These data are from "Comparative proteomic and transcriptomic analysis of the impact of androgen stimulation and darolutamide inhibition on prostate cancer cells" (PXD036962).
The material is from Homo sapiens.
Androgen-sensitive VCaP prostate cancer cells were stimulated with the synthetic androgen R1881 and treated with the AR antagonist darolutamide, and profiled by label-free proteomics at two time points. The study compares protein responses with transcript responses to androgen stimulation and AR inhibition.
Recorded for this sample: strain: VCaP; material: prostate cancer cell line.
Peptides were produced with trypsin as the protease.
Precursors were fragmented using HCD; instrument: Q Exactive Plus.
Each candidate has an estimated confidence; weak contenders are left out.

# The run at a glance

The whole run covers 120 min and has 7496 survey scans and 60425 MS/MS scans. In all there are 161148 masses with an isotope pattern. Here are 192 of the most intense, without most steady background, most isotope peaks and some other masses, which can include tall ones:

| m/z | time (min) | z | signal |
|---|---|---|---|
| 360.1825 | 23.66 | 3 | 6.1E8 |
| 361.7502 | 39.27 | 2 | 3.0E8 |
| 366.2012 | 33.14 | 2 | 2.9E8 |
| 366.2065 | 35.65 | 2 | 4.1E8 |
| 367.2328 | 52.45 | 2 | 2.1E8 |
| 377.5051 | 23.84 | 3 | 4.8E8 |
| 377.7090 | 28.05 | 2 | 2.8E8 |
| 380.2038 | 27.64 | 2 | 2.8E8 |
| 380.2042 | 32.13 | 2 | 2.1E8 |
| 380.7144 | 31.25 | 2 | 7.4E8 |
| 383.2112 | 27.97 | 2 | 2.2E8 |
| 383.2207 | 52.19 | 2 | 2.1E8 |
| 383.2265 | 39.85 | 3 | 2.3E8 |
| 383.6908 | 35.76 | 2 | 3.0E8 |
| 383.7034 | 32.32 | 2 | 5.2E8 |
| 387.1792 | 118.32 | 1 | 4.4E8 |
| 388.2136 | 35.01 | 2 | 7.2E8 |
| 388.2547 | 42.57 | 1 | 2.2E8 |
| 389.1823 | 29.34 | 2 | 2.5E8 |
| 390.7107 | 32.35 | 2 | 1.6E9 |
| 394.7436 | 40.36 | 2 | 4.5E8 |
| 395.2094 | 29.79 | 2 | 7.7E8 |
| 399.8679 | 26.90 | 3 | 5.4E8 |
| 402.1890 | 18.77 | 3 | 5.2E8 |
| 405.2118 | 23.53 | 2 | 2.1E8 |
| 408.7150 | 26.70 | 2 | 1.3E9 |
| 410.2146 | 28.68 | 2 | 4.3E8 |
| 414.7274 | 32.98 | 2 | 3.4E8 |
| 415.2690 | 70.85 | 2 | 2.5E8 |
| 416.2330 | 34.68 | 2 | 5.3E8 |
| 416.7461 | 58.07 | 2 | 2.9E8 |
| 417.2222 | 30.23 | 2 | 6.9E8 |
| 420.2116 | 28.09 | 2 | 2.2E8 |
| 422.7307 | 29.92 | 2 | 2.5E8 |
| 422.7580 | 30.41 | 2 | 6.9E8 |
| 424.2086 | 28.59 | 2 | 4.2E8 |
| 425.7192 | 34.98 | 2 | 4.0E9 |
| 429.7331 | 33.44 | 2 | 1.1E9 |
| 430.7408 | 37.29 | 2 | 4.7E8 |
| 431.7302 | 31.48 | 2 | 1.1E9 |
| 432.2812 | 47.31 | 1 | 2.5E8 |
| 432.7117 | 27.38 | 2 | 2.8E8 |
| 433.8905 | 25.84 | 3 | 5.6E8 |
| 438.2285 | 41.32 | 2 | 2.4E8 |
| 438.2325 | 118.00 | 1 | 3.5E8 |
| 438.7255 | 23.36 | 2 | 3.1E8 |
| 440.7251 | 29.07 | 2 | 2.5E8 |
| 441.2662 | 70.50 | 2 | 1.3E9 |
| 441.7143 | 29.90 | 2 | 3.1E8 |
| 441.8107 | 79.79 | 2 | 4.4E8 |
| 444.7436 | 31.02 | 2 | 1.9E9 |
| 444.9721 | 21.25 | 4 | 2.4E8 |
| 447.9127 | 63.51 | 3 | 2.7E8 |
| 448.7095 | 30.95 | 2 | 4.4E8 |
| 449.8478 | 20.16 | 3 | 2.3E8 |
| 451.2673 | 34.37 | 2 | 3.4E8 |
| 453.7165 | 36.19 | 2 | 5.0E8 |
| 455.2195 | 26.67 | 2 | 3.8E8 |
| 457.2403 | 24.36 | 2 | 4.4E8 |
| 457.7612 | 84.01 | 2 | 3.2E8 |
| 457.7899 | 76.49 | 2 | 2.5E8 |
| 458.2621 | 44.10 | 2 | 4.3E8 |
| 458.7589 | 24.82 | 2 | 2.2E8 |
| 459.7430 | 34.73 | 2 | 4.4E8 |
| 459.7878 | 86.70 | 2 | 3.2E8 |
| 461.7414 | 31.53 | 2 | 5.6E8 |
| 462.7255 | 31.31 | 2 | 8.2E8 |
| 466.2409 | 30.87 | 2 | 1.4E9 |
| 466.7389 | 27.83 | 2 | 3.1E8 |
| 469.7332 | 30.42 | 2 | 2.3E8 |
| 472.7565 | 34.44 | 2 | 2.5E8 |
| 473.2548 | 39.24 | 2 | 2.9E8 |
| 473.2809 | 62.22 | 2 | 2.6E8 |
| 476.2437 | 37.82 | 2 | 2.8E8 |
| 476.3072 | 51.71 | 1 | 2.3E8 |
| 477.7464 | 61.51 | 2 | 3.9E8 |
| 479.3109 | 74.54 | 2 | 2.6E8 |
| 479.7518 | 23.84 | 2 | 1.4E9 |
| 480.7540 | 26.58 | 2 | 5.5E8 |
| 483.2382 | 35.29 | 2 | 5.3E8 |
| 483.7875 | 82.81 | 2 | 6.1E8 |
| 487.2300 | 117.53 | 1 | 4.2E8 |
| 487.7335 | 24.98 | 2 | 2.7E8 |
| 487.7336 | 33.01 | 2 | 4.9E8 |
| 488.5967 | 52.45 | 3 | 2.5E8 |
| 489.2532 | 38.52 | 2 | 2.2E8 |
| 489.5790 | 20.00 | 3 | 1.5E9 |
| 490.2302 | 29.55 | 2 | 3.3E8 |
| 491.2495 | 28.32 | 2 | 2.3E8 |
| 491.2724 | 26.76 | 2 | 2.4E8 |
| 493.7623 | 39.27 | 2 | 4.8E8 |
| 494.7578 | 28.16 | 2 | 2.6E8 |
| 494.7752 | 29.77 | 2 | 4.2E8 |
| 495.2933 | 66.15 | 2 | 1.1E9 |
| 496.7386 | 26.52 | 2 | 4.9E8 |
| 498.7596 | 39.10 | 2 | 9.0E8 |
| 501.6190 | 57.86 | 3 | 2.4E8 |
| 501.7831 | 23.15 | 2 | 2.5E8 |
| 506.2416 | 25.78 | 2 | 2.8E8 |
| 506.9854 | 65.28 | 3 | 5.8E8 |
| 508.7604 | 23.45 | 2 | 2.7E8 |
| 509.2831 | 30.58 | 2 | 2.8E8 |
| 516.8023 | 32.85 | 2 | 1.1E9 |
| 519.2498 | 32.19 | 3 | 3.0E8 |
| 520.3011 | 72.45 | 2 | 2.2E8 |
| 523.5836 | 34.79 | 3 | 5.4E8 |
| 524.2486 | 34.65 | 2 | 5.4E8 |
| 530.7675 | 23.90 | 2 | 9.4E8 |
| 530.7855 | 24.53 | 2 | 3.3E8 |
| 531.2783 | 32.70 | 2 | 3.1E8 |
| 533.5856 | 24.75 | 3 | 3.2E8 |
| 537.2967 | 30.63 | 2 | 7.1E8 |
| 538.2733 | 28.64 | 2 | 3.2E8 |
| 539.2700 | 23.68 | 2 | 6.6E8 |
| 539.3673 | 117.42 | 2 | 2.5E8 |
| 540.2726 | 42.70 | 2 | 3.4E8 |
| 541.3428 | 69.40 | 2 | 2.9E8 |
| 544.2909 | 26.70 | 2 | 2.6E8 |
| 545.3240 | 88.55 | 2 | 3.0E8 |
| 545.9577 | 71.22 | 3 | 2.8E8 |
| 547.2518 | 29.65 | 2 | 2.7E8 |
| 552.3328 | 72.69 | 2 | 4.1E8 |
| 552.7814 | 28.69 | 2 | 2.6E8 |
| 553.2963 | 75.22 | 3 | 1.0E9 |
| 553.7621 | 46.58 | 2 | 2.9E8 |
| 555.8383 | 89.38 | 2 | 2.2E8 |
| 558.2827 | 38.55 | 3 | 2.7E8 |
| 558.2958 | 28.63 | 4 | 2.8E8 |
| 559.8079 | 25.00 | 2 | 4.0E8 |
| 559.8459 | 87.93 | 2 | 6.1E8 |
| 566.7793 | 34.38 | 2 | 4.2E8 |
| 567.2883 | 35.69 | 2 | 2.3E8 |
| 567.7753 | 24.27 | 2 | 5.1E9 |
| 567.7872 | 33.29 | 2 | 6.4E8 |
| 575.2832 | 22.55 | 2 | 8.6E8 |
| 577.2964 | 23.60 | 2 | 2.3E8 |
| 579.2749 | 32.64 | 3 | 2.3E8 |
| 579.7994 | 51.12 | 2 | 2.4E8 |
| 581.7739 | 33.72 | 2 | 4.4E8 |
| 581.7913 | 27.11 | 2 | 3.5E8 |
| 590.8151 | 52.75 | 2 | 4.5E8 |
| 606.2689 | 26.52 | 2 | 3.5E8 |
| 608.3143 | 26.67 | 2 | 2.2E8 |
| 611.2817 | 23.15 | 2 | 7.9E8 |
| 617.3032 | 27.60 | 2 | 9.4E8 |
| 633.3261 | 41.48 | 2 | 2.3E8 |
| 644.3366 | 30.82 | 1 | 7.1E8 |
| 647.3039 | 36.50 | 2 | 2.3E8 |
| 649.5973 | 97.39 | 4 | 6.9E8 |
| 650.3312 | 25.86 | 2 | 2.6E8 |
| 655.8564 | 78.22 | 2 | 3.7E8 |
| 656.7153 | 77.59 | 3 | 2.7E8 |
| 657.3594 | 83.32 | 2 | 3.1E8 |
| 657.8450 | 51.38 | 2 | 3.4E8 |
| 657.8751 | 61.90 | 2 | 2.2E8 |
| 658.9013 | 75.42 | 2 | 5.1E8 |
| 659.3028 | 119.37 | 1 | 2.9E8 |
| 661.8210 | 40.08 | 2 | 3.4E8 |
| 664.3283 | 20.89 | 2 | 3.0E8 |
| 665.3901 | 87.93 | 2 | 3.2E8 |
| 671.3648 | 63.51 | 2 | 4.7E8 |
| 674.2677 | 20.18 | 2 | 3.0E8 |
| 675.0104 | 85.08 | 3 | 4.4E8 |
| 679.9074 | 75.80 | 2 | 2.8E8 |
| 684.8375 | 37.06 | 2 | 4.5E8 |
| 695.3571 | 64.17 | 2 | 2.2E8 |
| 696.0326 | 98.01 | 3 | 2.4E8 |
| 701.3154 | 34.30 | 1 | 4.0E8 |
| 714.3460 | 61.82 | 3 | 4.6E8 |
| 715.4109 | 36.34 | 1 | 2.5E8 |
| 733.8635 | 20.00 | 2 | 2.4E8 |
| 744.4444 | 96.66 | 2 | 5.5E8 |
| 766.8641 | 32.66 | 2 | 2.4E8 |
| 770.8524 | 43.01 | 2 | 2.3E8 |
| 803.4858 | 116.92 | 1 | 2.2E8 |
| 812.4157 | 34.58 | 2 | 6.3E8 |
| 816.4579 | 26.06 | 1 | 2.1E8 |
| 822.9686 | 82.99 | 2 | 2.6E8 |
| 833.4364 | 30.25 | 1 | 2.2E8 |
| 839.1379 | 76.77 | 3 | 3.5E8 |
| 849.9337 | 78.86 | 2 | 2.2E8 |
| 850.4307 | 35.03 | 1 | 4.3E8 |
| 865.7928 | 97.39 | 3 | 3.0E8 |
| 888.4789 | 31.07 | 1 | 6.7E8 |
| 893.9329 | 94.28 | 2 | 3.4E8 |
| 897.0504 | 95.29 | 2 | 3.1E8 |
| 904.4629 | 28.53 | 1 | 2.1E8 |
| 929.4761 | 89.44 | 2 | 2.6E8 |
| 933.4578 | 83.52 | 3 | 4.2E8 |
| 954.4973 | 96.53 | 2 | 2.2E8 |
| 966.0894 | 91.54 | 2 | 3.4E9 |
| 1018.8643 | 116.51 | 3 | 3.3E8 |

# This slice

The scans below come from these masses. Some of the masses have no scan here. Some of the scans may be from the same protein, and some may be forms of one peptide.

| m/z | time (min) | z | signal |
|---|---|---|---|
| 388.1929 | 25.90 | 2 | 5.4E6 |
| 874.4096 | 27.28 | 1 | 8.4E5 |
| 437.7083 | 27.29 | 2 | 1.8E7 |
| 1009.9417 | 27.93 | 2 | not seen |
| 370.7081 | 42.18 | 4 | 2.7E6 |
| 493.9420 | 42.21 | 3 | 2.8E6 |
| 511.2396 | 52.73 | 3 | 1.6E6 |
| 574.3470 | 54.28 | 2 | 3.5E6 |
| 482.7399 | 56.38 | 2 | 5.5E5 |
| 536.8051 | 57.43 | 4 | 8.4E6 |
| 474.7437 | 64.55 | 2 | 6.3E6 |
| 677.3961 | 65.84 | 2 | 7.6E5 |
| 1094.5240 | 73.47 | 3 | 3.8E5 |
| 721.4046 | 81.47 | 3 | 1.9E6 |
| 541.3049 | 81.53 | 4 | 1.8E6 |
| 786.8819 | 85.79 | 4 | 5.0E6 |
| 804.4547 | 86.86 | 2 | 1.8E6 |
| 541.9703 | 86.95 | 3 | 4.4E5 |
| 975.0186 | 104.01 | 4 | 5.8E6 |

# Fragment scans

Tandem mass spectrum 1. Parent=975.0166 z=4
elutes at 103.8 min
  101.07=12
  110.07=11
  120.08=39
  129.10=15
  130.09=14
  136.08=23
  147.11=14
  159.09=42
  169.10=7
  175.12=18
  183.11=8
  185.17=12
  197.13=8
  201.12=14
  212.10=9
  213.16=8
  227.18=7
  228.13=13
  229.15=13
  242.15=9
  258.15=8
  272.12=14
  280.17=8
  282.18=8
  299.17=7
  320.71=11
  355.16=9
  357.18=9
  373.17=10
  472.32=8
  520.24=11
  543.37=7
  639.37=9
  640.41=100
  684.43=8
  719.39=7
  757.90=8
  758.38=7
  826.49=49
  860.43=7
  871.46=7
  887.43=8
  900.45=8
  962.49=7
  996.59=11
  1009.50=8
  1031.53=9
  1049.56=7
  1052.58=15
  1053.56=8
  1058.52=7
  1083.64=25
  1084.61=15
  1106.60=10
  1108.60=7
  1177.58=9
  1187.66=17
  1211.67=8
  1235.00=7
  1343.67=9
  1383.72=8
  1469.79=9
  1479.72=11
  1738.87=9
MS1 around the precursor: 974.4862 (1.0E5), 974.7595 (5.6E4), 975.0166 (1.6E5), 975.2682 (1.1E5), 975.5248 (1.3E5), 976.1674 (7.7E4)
Peak labels: 175.12 is y1, 472.32 is y4, 543.37 is y5, 640.41 is y6, 320.71 is y6^2, 826.49 is y7, 996.59 is y9, 1083.64 is y10, 1211.67 is y11, 272.12 is b3, 373.17 is b4, 355.16 is b4-18, 258.15 is internal SGL, 282.18 is internal PAL, 299.17 is internal AVQ, 101.07 is imm(Q), 110.07 is imm(H), 159.09 is imm(W)
Potential peptides:
1. GDVTDTEQLAQEMLIISHHPSLVAVQSGLWPALLAR via the M+1 peak | 0.40
2. GDVTDTEQLAQ(+0.98)EMLIISHHPSLVAVQSGLWPALLAR | 0.35
3. GDVTDTEQ(+0.98)LAQEMLIISHHPSLVAVQSGLWPALLAR | 0.05
Source protein: Stalled ribosome sensor GCN1 (GCN1, Q92616), if the peptide is right

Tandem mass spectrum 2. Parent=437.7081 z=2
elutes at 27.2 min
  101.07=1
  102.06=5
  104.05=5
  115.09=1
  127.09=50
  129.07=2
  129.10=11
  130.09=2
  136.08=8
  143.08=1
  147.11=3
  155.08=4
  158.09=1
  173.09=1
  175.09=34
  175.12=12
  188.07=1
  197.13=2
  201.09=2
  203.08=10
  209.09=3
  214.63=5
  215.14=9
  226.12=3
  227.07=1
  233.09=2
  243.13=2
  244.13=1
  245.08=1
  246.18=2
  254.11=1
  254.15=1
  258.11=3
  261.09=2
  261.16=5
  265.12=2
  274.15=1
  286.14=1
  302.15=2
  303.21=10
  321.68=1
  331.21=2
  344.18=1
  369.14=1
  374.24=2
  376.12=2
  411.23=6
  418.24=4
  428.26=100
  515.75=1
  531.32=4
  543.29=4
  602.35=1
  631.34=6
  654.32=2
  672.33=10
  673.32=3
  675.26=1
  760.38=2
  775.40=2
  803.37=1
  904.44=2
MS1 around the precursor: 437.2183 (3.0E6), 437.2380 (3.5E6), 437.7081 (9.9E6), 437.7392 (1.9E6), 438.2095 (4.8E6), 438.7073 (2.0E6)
Peak labels: 175.12 is y1, 331.21 is y3, 428.26 is y4, 214.63 is y4^2, 543.29 is y5, 672.33 is y6, 803.37 is y7, 203.08 is b2, 158.09 is y1-17, 411.23 is y4-17, 654.32 is y6-18, 175.09 is a2, 127.09 is internal PG-28, 155.08 is internal PG, 227.07 is internal ED-18, 233.09 is internal ME-28, 245.08 is internal ED, 254.15 is internal PGV, 261.09 is internal ME, 376.12 is internal MED, 102.06 is imm(E), 104.05 is imm(M)
Potential peptides:
1. AMEDPGVR | 0.99
Source protein: Stalled ribosome sensor GCN1 (GCN1, Q92616)

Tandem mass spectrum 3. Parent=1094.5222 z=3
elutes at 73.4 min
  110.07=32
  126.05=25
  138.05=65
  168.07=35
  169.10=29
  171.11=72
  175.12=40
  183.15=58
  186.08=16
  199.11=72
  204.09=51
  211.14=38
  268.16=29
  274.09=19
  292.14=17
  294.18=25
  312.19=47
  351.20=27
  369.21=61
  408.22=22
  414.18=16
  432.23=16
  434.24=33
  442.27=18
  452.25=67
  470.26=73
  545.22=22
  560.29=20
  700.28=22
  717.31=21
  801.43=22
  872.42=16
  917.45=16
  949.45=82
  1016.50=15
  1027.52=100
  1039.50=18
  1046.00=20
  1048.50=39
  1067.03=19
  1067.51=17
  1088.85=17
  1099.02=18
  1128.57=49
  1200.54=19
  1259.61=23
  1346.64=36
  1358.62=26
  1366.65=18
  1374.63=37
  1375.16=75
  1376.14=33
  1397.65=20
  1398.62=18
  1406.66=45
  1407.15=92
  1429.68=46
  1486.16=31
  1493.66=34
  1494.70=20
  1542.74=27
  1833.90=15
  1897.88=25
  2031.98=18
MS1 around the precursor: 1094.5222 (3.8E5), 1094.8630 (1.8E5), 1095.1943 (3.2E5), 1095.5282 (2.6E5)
Peak labels: 175.12 is y1, 432.23 is y3, 560.29 is y4, 801.43 is y6, 1027.52 is y8, 1128.57 is y9, 1259.61 is y10, 1346.64 is y11, 1493.66 is y12, 872.42 is y14^2, 1897.88 is y16, 949.45 is y16^2, 1048.50 is y18^2, 1099.02 is y19^2, 1406.66 is y25^2, 199.11 is b2, 312.19 is b3, 369.21 is b4, 470.26 is b5, 1429.68 is y12-64, 1833.90 is y16-64, 917.45 is y16-64^2, 2031.98 is y18-64, 1016.50 is y18-64^2, 1039.50 is y18-18^2, 1067.03 is y19-64^2, 1397.65 is y25-18^2, 294.18 is b3-18, 351.20 is b4-18, 452.25 is b5-18, 1067.51 is b11-18, 1366.65 is b14-18, 171.11 is a2, 442.27 is a5, 1088.85 is p-17^3, 169.10 is internal PA, 183.15 is internal PI-28, 211.14 is internal PI, 268.16 is internal PIG, 292.14 is internal PGH, 545.22 is internal PAMNM, 110.07 is imm(H), 1407.15 is y25^2 13C
Potential peptides:
1. TPIGTPAMNMATPTPGHIM(+15.99)SMTPEQLQAWR | 0.99
Source protein: Splicing factor 3B subunit 1 (SF3B1, O75533)

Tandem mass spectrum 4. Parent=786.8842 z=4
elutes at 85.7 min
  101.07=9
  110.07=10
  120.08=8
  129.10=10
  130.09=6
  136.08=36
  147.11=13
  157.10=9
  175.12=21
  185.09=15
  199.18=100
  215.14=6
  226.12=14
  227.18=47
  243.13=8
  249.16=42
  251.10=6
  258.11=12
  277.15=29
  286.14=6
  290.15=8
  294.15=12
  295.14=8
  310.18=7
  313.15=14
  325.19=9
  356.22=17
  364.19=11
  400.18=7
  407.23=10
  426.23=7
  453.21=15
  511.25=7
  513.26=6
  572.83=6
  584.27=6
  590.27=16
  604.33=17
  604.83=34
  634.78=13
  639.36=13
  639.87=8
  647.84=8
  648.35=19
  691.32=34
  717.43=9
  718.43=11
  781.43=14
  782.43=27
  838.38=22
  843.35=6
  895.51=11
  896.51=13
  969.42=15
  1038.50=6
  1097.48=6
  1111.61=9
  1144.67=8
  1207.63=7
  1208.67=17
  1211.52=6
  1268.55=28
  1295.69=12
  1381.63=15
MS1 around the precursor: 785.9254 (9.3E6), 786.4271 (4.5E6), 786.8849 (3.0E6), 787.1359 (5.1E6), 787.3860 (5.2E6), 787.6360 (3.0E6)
Peak labels: 175.12 is y1, 290.15 is y2, 453.21 is y3, 590.27 is y4, 691.32 is y5, 838.38 is y6, 969.42 is y7, 1097.48 is y8, 1211.52 is y9, 1268.55 is y10, 634.78 is y10^2, 1381.63 is y11, 1038.50 is y18^2, 227.18 is b2, 356.22 is b3, 584.27 is b5-17, 199.18 is a2, 215.14 is internal LE-28, 226.12 is internal PQ, 243.13 is internal LE, 258.11 is internal ADA, 286.14 is internal VAD, 325.19 is internal PQV, 511.25 is internal PQVAD, 101.07 is imm(Q), 110.07 is imm(H), 120.08 is imm(F), 136.08 is imm(Y)
Potential peptides:
1. LLEMNLM(+15.99)HAPQVADAILGNQMFTHYDR | 0.80
2. LLEM(+15.99)NLMHAPQVADAILGNQMFTHYDR | 0.15
Source protein: Clathrin heavy chain 1 (CLTC, Q00610)

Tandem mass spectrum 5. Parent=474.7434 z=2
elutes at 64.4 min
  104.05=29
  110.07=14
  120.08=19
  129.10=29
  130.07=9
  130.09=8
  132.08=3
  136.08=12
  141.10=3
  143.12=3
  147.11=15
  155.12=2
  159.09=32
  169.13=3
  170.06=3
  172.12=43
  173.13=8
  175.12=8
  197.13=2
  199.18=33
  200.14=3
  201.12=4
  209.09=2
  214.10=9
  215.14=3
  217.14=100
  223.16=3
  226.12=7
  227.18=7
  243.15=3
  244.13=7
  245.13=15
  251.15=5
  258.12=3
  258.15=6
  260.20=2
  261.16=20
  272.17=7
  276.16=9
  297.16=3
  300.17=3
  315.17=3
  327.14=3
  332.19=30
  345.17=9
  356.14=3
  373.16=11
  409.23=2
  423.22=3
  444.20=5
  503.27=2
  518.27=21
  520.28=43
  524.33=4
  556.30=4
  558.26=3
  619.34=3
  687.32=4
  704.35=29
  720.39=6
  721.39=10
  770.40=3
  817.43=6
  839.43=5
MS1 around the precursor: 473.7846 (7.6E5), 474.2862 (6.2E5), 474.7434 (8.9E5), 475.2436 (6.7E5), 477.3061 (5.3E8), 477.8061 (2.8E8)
Peak labels: 147.11 is y1, 261.16 is y2, 332.19 is y3, 518.27 is y4, 704.35 is y5, 817.43 is y6, 245.13 is b2, 129.10 is y1-18, 130.09 is y1-17, 243.15 is y2-18, 244.13 is y2-17, 315.17 is y3-17, 687.32 is y5-17, 217.14 is a2, 258.12 is internal WA, 272.17 is internal IW-28, 300.17 is internal IW, 345.17 is internal WW-28, 373.16 is internal WW, 444.20 is internal WWA, 104.05 is imm(M), 159.09 is imm(W)
Potential peptides:
1. MIWWANK | 0.99
Source protein: Stalled ribosome sensor GCN1 (GCN1, Q92616)

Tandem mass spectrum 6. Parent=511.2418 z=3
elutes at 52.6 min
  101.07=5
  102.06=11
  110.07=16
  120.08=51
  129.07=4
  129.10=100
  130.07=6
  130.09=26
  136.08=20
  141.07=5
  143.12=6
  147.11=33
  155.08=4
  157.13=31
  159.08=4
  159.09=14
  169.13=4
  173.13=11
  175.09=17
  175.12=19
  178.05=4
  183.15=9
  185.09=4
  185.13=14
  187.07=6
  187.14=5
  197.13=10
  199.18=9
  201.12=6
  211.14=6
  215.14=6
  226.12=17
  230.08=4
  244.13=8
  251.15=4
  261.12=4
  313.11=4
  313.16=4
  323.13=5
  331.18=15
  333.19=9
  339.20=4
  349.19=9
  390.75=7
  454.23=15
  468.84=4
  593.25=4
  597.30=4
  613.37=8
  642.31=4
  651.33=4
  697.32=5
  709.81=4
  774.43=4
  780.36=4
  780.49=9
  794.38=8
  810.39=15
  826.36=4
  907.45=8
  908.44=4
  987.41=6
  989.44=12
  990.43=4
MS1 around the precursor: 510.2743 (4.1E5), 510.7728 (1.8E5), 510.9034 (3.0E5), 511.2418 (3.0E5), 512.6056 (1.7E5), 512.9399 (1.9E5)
Peak labels: 147.11 is y1, 349.19 is y2, 597.30 is y4, 826.36 is y6, 989.44 is y7, 709.81 is y11^2, 185.13 is b2, 129.10 is y1-18, 130.09 is y1-17, 331.18 is y2-18, 157.13 is a2, 120.08 is imm(F), 136.08 is imm(Y), 159.09 is imm(W)
Potential peptides:
1. IADDKYNDTFW(+15.99)K | 0.75
Source protein: Endoplasmin (HSP90B1, P14625), if the peptide is right

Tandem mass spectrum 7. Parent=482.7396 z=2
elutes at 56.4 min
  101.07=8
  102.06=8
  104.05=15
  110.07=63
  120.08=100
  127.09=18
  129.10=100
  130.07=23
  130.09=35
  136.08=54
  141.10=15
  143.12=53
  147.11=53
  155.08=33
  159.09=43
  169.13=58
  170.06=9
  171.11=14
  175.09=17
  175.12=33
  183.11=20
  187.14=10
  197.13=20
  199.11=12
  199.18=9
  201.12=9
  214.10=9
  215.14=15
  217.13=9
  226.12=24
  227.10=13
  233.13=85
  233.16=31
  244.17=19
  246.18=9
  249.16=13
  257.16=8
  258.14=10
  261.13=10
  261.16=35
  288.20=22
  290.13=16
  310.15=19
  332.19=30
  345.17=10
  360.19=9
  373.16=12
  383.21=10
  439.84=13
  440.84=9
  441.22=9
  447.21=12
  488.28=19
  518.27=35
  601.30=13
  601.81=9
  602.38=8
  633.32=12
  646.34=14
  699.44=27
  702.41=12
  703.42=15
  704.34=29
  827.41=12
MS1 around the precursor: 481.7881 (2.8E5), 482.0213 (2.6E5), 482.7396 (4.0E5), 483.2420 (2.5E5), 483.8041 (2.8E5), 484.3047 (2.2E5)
Against scan 5, the neutral mass is about 15.99 Da heavier. Shared peaks include scan 5's y1, y2, y3, y4 and y5. Moved by the same mass: that scan's b2 to 261.13.
Peak labels: 147.11 is y1, 261.16 is y2, 332.19 is y3, 518.27 is y4, 704.34 is y5, 261.13 is b2, 447.21 is b3, 129.10 is y1-18, 130.09 is y1-17, 197.13 is b2-64, 383.21 is b3-64, 233.13 is a2, 104.05 is imm(M), 159.09 is imm(W)
Potential peptides:
1. M(+15.99)IWWANK | 0.99
Source protein: Stalled ribosome sensor GCN1 (GCN1, Q92616)

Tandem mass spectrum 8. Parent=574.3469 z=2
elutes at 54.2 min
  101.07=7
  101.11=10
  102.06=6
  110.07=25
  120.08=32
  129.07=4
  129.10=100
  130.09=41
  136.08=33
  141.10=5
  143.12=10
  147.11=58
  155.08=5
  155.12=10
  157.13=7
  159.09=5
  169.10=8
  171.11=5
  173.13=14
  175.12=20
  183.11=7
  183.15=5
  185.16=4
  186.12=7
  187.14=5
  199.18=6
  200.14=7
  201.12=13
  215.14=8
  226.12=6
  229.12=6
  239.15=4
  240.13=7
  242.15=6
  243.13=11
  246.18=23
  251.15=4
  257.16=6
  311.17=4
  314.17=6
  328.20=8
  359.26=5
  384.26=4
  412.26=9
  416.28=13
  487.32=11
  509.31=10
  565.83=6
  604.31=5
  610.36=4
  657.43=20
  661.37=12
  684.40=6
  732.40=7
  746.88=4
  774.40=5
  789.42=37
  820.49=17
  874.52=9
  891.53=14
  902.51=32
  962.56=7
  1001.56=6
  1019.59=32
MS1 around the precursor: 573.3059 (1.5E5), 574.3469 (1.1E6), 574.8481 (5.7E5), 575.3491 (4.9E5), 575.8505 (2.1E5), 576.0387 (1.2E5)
Peak labels: 147.11 is y1, 246.18 is y2, 359.26 is y3, 416.28 is y4, 487.32 is y5, 657.43 is y7, 820.49 is y8, 891.53 is y9, 962.56 is y10, 1019.59 is y11, 186.12 is b2, 257.16 is b3, 328.20 is b4, 661.37 is b7, 732.40 is b8, 789.42 is b9, 902.51 is b10, 129.10 is y1-18, 130.09 is y1-17, 169.10 is b2-17, 239.15 is b3-18, 240.13 is b3-17, 311.17 is b4-17, 101.11 is a1, 874.52 is a10, 565.83 is p-17^2, 101.07 is internal GA-28, 129.07 is internal GA, 143.12 is internal GL-28, 171.11 is internal GL, 242.15 is internal GLA, 136.08 is imm(Y)
Potential peptides:
1. KGAAYGLAGLVK | 0.99
Source protein: Stalled ribosome sensor GCN1 (GCN1, Q92616)

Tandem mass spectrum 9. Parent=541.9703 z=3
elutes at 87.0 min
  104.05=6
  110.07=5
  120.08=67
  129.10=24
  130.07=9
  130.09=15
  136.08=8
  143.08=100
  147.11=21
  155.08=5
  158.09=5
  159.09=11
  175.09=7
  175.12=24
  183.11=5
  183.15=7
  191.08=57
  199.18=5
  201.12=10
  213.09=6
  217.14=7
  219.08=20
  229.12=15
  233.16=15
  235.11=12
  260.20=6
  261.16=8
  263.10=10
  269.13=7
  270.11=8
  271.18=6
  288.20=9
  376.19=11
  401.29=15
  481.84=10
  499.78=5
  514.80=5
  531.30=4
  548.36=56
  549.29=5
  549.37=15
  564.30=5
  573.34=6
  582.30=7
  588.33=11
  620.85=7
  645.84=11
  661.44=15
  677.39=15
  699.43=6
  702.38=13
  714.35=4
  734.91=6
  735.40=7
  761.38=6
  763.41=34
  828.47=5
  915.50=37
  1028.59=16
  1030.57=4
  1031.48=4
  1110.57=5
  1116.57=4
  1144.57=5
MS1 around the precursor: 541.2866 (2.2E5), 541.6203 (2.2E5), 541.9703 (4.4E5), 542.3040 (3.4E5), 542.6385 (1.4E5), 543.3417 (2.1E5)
Peak labels: 175.12 is y1, 288.20 is y2, 401.29 is y3, 548.36 is y4, 661.44 is y5, 761.38 is b7, 158.09 is y1-17, 271.18 is y2-17, 531.30 is b5-18, 120.08 is imm(F), 136.08 is imm(Y), 159.09 is imm(W)
Potential peptides:
1. KVGYTPDW(+15.99)IFLLR | 0.90
Source protein: Clathrin heavy chain 1 (CLTC, Q00610) (or a close relative)

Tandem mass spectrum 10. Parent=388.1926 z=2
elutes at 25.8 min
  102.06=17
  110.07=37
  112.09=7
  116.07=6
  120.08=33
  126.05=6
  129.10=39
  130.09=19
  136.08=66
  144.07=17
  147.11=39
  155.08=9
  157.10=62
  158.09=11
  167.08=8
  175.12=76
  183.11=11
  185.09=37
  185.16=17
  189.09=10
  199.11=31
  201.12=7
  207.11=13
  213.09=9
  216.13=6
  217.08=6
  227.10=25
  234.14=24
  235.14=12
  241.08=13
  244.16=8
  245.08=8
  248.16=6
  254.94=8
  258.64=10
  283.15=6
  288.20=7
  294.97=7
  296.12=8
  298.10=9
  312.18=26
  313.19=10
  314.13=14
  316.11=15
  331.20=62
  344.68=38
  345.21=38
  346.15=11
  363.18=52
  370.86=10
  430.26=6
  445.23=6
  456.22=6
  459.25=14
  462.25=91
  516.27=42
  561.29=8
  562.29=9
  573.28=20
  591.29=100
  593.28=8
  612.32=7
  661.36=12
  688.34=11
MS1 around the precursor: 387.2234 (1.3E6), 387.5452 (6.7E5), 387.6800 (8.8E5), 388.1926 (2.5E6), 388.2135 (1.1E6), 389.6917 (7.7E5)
Peak labels: 175.12 is y1, 363.18 is y3, 462.25 is y4, 591.29 is y5, 688.34 is y6, 344.68 is y6^2, 185.09 is b2, 314.13 is b3, 158.09 is y1-17, 346.15 is y3-17, 445.23 is y4-17, 573.28 is y5-18, 167.08 is b2-18, 296.12 is b3-18, 157.10 is a2, 102.06 is imm(E), 112.09 is imm(R-17)
Potential peptides:
1. SPEVGMR | 0.99
Source protein: Stalled ribosome sensor GCN1 (GCN1, Q92616)

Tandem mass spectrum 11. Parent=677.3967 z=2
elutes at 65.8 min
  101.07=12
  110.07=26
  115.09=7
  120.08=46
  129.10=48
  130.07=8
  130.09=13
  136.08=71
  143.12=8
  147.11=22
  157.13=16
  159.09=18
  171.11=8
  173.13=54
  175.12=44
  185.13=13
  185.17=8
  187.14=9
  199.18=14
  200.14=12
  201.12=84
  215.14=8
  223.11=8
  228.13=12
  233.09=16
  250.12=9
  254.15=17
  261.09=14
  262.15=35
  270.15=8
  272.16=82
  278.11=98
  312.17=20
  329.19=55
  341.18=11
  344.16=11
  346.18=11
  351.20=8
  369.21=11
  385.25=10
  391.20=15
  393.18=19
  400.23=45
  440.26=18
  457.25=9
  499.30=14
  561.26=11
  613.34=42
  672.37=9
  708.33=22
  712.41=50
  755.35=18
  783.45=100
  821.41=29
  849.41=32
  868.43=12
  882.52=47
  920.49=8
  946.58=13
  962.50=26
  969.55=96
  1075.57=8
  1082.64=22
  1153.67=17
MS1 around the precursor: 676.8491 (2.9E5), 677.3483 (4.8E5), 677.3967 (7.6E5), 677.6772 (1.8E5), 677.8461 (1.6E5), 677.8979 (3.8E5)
Peak labels: 175.12 is y1, 329.19 is y3, 400.23 is y4, 499.30 is y5, 613.34 is y6, 712.41 is y7, 783.45 is y8, 882.52 is y9, 969.55 is y10, 1082.64 is y11, 1153.67 is y12, 201.12 is b2, 272.16 is b3, 385.25 is b4, 312.17 is y3-17, 254.15 is b3-18, 173.13 is a2, 143.12 is internal VA-28, 157.13 is internal LA-28, 171.11 is internal VA, 185.13 is internal LA
Potential peptides:
1. SLALSVAVNVAPGR | 0.99
Source protein: Stalled ribosome sensor GCN1 (GCN1, Q92616)

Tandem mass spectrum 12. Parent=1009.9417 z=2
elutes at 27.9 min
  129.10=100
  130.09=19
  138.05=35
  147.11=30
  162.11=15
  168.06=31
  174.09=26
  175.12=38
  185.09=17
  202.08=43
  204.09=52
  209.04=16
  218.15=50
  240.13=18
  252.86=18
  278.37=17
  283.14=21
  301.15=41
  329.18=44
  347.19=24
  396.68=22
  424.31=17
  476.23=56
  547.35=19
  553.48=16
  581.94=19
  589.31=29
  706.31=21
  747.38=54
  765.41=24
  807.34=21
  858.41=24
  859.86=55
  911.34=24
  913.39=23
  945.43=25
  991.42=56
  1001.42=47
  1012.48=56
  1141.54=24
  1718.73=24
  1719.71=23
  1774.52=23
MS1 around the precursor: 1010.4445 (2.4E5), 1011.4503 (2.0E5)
Peak labels: 147.11 is y1, 218.15 is y2, 347.19 is y3, 476.23 is y4, 589.31 is y5, 747.38 is y7, 1141.54 is y10, 1718.73 is y15, 859.86 is y15^2, 202.08 is b2, 301.15 is b3, 129.10 is y1-18, 130.09 is y1-17, 329.18 is y3-18, 858.41 is y8-17, 807.34 is y14-18^2, 283.14 is b3-18, 174.09 is a2, 1001.42 is p-17^2
Potential peptides:
1. NSVSSC(+57.02)DQEHQSALEEAK | 0.99
Source protein: SPARC-related modular calcium-binding protein 2 (SMOC2, Q9H3U7)

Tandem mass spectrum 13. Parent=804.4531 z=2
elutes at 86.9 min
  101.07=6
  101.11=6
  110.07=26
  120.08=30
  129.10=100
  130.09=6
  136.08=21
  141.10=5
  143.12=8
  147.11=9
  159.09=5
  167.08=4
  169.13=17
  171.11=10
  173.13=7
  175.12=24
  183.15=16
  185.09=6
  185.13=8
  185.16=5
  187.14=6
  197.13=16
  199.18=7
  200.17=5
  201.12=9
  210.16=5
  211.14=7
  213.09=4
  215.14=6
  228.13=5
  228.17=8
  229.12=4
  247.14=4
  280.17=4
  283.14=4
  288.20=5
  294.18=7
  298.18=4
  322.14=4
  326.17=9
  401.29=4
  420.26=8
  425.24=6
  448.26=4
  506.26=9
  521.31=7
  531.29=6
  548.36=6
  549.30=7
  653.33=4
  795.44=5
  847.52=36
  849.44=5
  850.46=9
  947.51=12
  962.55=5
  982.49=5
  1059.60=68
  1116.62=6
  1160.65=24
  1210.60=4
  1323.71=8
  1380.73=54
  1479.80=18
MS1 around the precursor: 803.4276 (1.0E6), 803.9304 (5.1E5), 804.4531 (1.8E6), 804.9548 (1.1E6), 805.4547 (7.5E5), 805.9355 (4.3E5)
Relative to scan 9, the neutral mass is about 16.00 Da lighter. Shared peaks include that scan's y1, y2, y3 and y4.
Peak labels: 175.12 is y1, 288.20 is y2, 401.29 is y3, 548.36 is y4, 847.52 is y6, 962.55 is y7, 1059.60 is y8, 1160.65 is y9, 1323.71 is y10, 1380.73 is y11, 1479.80 is y12, 228.17 is b2, 448.26 is b4, 549.30 is b5, 210.16 is b2-18, 211.14 is b2-17, 531.29 is b5-18, 101.11 is a1, 200.17 is a2, 420.26 is a4, 521.31 is a5, 795.44 is p-18^2, 185.09 is internal PD-28, 213.09 is internal PD, 322.14 is internal GYT, 120.08 is imm(F), 136.08 is imm(Y), 159.09 is imm(W)
Potential peptides:
1. KVGYTPDWIFLLR | 0.99
Source protein: Clathrin heavy chain 1 (CLTC, Q00610) (or a close relative)

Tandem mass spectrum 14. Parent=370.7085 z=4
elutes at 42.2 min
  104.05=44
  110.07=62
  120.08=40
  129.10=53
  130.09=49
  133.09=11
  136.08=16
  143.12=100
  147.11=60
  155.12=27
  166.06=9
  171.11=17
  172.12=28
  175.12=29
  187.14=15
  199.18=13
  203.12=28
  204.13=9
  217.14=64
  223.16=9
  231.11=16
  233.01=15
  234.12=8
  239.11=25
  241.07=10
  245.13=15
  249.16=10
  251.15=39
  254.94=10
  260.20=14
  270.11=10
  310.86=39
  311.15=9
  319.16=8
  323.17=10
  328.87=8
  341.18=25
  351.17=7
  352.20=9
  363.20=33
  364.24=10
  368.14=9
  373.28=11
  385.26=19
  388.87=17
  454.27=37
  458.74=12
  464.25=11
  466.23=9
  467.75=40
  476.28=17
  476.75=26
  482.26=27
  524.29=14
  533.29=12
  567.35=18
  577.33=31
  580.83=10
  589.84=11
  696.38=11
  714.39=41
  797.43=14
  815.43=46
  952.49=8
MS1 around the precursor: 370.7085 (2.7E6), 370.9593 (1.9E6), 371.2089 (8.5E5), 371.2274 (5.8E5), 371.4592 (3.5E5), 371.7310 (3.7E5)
Peak labels: 175.12 is y1, 363.20 is y3, 476.28 is y4, 577.33 is y5, 714.39 is y6, 815.43 is y7, 952.49 is y8, 476.75 is y8^2, 533.29 is y9^2, 589.84 is y10^2, 171.11 is b2, 696.38 is y6-18, 797.43 is y7-18, 467.75 is y8-18^2, 524.29 is y9-18^2, 580.83 is y10-18^2, 143.12 is a2, 352.20 is internal LHT, 104.05 is imm(M), 110.07 is imm(H)
Potential peptides:
1. AVMLLHTHTITSR | 0.99
Source protein: Stalled ribosome sensor GCN1 (GCN1, Q92616)

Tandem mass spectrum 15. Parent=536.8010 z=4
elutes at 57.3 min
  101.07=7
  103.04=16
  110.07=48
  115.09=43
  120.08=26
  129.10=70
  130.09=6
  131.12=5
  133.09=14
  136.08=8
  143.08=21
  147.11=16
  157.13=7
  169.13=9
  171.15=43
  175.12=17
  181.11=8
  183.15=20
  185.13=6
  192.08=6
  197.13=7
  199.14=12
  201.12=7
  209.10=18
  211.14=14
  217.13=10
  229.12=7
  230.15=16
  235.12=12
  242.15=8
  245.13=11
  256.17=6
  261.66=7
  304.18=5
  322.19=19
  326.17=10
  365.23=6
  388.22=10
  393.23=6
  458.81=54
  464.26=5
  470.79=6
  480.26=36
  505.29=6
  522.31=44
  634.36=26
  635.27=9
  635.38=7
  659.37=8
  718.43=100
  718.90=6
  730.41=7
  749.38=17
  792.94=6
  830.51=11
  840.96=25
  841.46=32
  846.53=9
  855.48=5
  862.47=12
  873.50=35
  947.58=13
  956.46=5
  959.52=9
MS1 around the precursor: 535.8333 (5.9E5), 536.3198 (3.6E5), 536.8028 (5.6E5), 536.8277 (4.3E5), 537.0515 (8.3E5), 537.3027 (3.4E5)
Peak labels: 175.12 is y1, 522.31 is y4, 261.66 is y4^2, 718.43 is y6, 846.53 is y7, 947.58 is y8, 718.90 is y12^2, 840.96 is y14^2, 143.08 is b2, 256.17 is b3, 464.26 is b5, 505.29 is y4-17, 115.09 is a2, 322.19 is internal LAH, 393.23 is internal ALAH, 101.07 is imm(Q), 110.07 is imm(H), 120.08 is imm(F), 841.46 is y14^2 13C
Potential peptides:
1. AALAHPFFQDVTKPVPHLR | 0.99
Source protein: Cyclin-dependent kinase 2 (CDK2, P24941)

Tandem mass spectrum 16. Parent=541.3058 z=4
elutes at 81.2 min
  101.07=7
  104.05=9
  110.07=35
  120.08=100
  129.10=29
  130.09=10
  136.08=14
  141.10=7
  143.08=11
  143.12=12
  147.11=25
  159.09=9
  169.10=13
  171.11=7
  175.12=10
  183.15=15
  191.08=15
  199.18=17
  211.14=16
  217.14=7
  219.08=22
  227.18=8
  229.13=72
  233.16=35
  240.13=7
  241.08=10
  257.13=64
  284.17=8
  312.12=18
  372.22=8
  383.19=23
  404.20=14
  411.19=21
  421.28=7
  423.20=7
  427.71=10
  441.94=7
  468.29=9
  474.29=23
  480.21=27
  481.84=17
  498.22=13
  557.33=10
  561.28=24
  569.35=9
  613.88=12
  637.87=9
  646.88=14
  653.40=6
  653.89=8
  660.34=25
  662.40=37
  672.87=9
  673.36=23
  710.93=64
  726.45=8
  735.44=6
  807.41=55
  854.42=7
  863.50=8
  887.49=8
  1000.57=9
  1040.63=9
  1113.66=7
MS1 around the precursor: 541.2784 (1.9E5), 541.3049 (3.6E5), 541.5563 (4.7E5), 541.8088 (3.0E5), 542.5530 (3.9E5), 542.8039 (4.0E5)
Peak labels: 147.11 is y1, 284.17 is y2, 887.49 is y7, 1000.57 is y8, 1113.66 is y9, 557.33 is y9^2, 613.88 is y10^2, 662.40 is y11^2, 441.94 is y11^3, 710.93 is y12^2, 474.29 is y12^3, 241.08 is b2, 312.12 is b3, 411.19 is b4, 498.22 is b5, 129.10 is y1-18, 130.09 is y1-17, 653.89 is y11-17^2, 480.21 is b5-18, 383.19 is a4, 421.28 is internal IPPL, 101.07 is imm(Q), 104.05 is imm(M), 110.07 is imm(H)
Potential peptides:
1. (-17.03)-QEAVSMIPPLLLNVRPHHK | 0.99
Source protein: RNA cytosine C(5)-methyltransferase NSUN2 (NSUN2, Q08J23)

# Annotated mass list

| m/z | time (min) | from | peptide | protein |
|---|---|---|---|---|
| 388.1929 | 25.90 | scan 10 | SPEVGMR | GCN1 |
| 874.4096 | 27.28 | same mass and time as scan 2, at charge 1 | AMEDPGVR | GCN1 |
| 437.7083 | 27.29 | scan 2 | AMEDPGVR | GCN1 |
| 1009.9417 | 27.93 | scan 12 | NSVSSC(+57.02)DQEHQSALEEAK | SMOC2 |
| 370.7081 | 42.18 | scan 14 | AVMLLHTHTITSR | GCN1 |
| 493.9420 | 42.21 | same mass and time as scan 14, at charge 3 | AVMLLHTHTITSR | GCN1 |
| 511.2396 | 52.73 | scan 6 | IADDKYNDTFW(+15.99)K (uncertain) | HSP90B1, if the peptide is right |
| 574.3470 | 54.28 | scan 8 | KGAAYGLAGLVK | GCN1 |
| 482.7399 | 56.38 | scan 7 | M(+15.99)IWWANK | GCN1 |
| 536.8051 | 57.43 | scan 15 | AALAHPFFQDVTKPVPHLR | CDK2 |
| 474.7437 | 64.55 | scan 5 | MIWWANK | GCN1 |
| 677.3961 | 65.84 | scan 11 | SLALSVAVNVAPGR | GCN1 |
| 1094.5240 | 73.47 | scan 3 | TPIGTPAMNMATPTPGHIM(+15.99)SMTPEQLQAWR | SF3B1 |
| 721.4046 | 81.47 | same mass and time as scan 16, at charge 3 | (-17.03)-QEAVSMIPPLLLNVRPHHK | NSUN2 |
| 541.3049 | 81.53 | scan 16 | (-17.03)-QEAVSMIPPLLLNVRPHHK | NSUN2 |
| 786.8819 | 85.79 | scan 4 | LLEMNLM(+15.99)HAPQVADAILGNQMFTHYDR (site uncertain) | CLTC |
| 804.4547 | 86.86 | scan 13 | KVGYTPDWIFLLR | CLTC (or a close relative) |
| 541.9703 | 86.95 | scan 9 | KVGYTPDW(+15.99)IFLLR | CLTC (or a close relative) |
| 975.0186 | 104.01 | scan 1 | GDVTDTEQLAQEMLIISHHPSLVAVQSGLWPALLAR via the M+1 peak (only a guess) | GCN1, if the peptide is right |

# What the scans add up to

- Scans 2, 5, 7, 8, 10, 11 and 14: 6 peptides of Stalled ribosome sensor GCN1 (GCN1, Q92616). These scans cover residues 950-962, 1395-1406, 2162-2168, 2394-2401, 2486-2499 and 2573-2579 of its 2671 residues. Scan 1 may belong here too.
- Scans 4, 9 and 13: 2 peptides of Clathrin heavy chain 1 (CLTC, Q00610). These scans cover residues 507-519 and 584-610 of its 1675 residues. 1 of the peptides could also come from a close relative.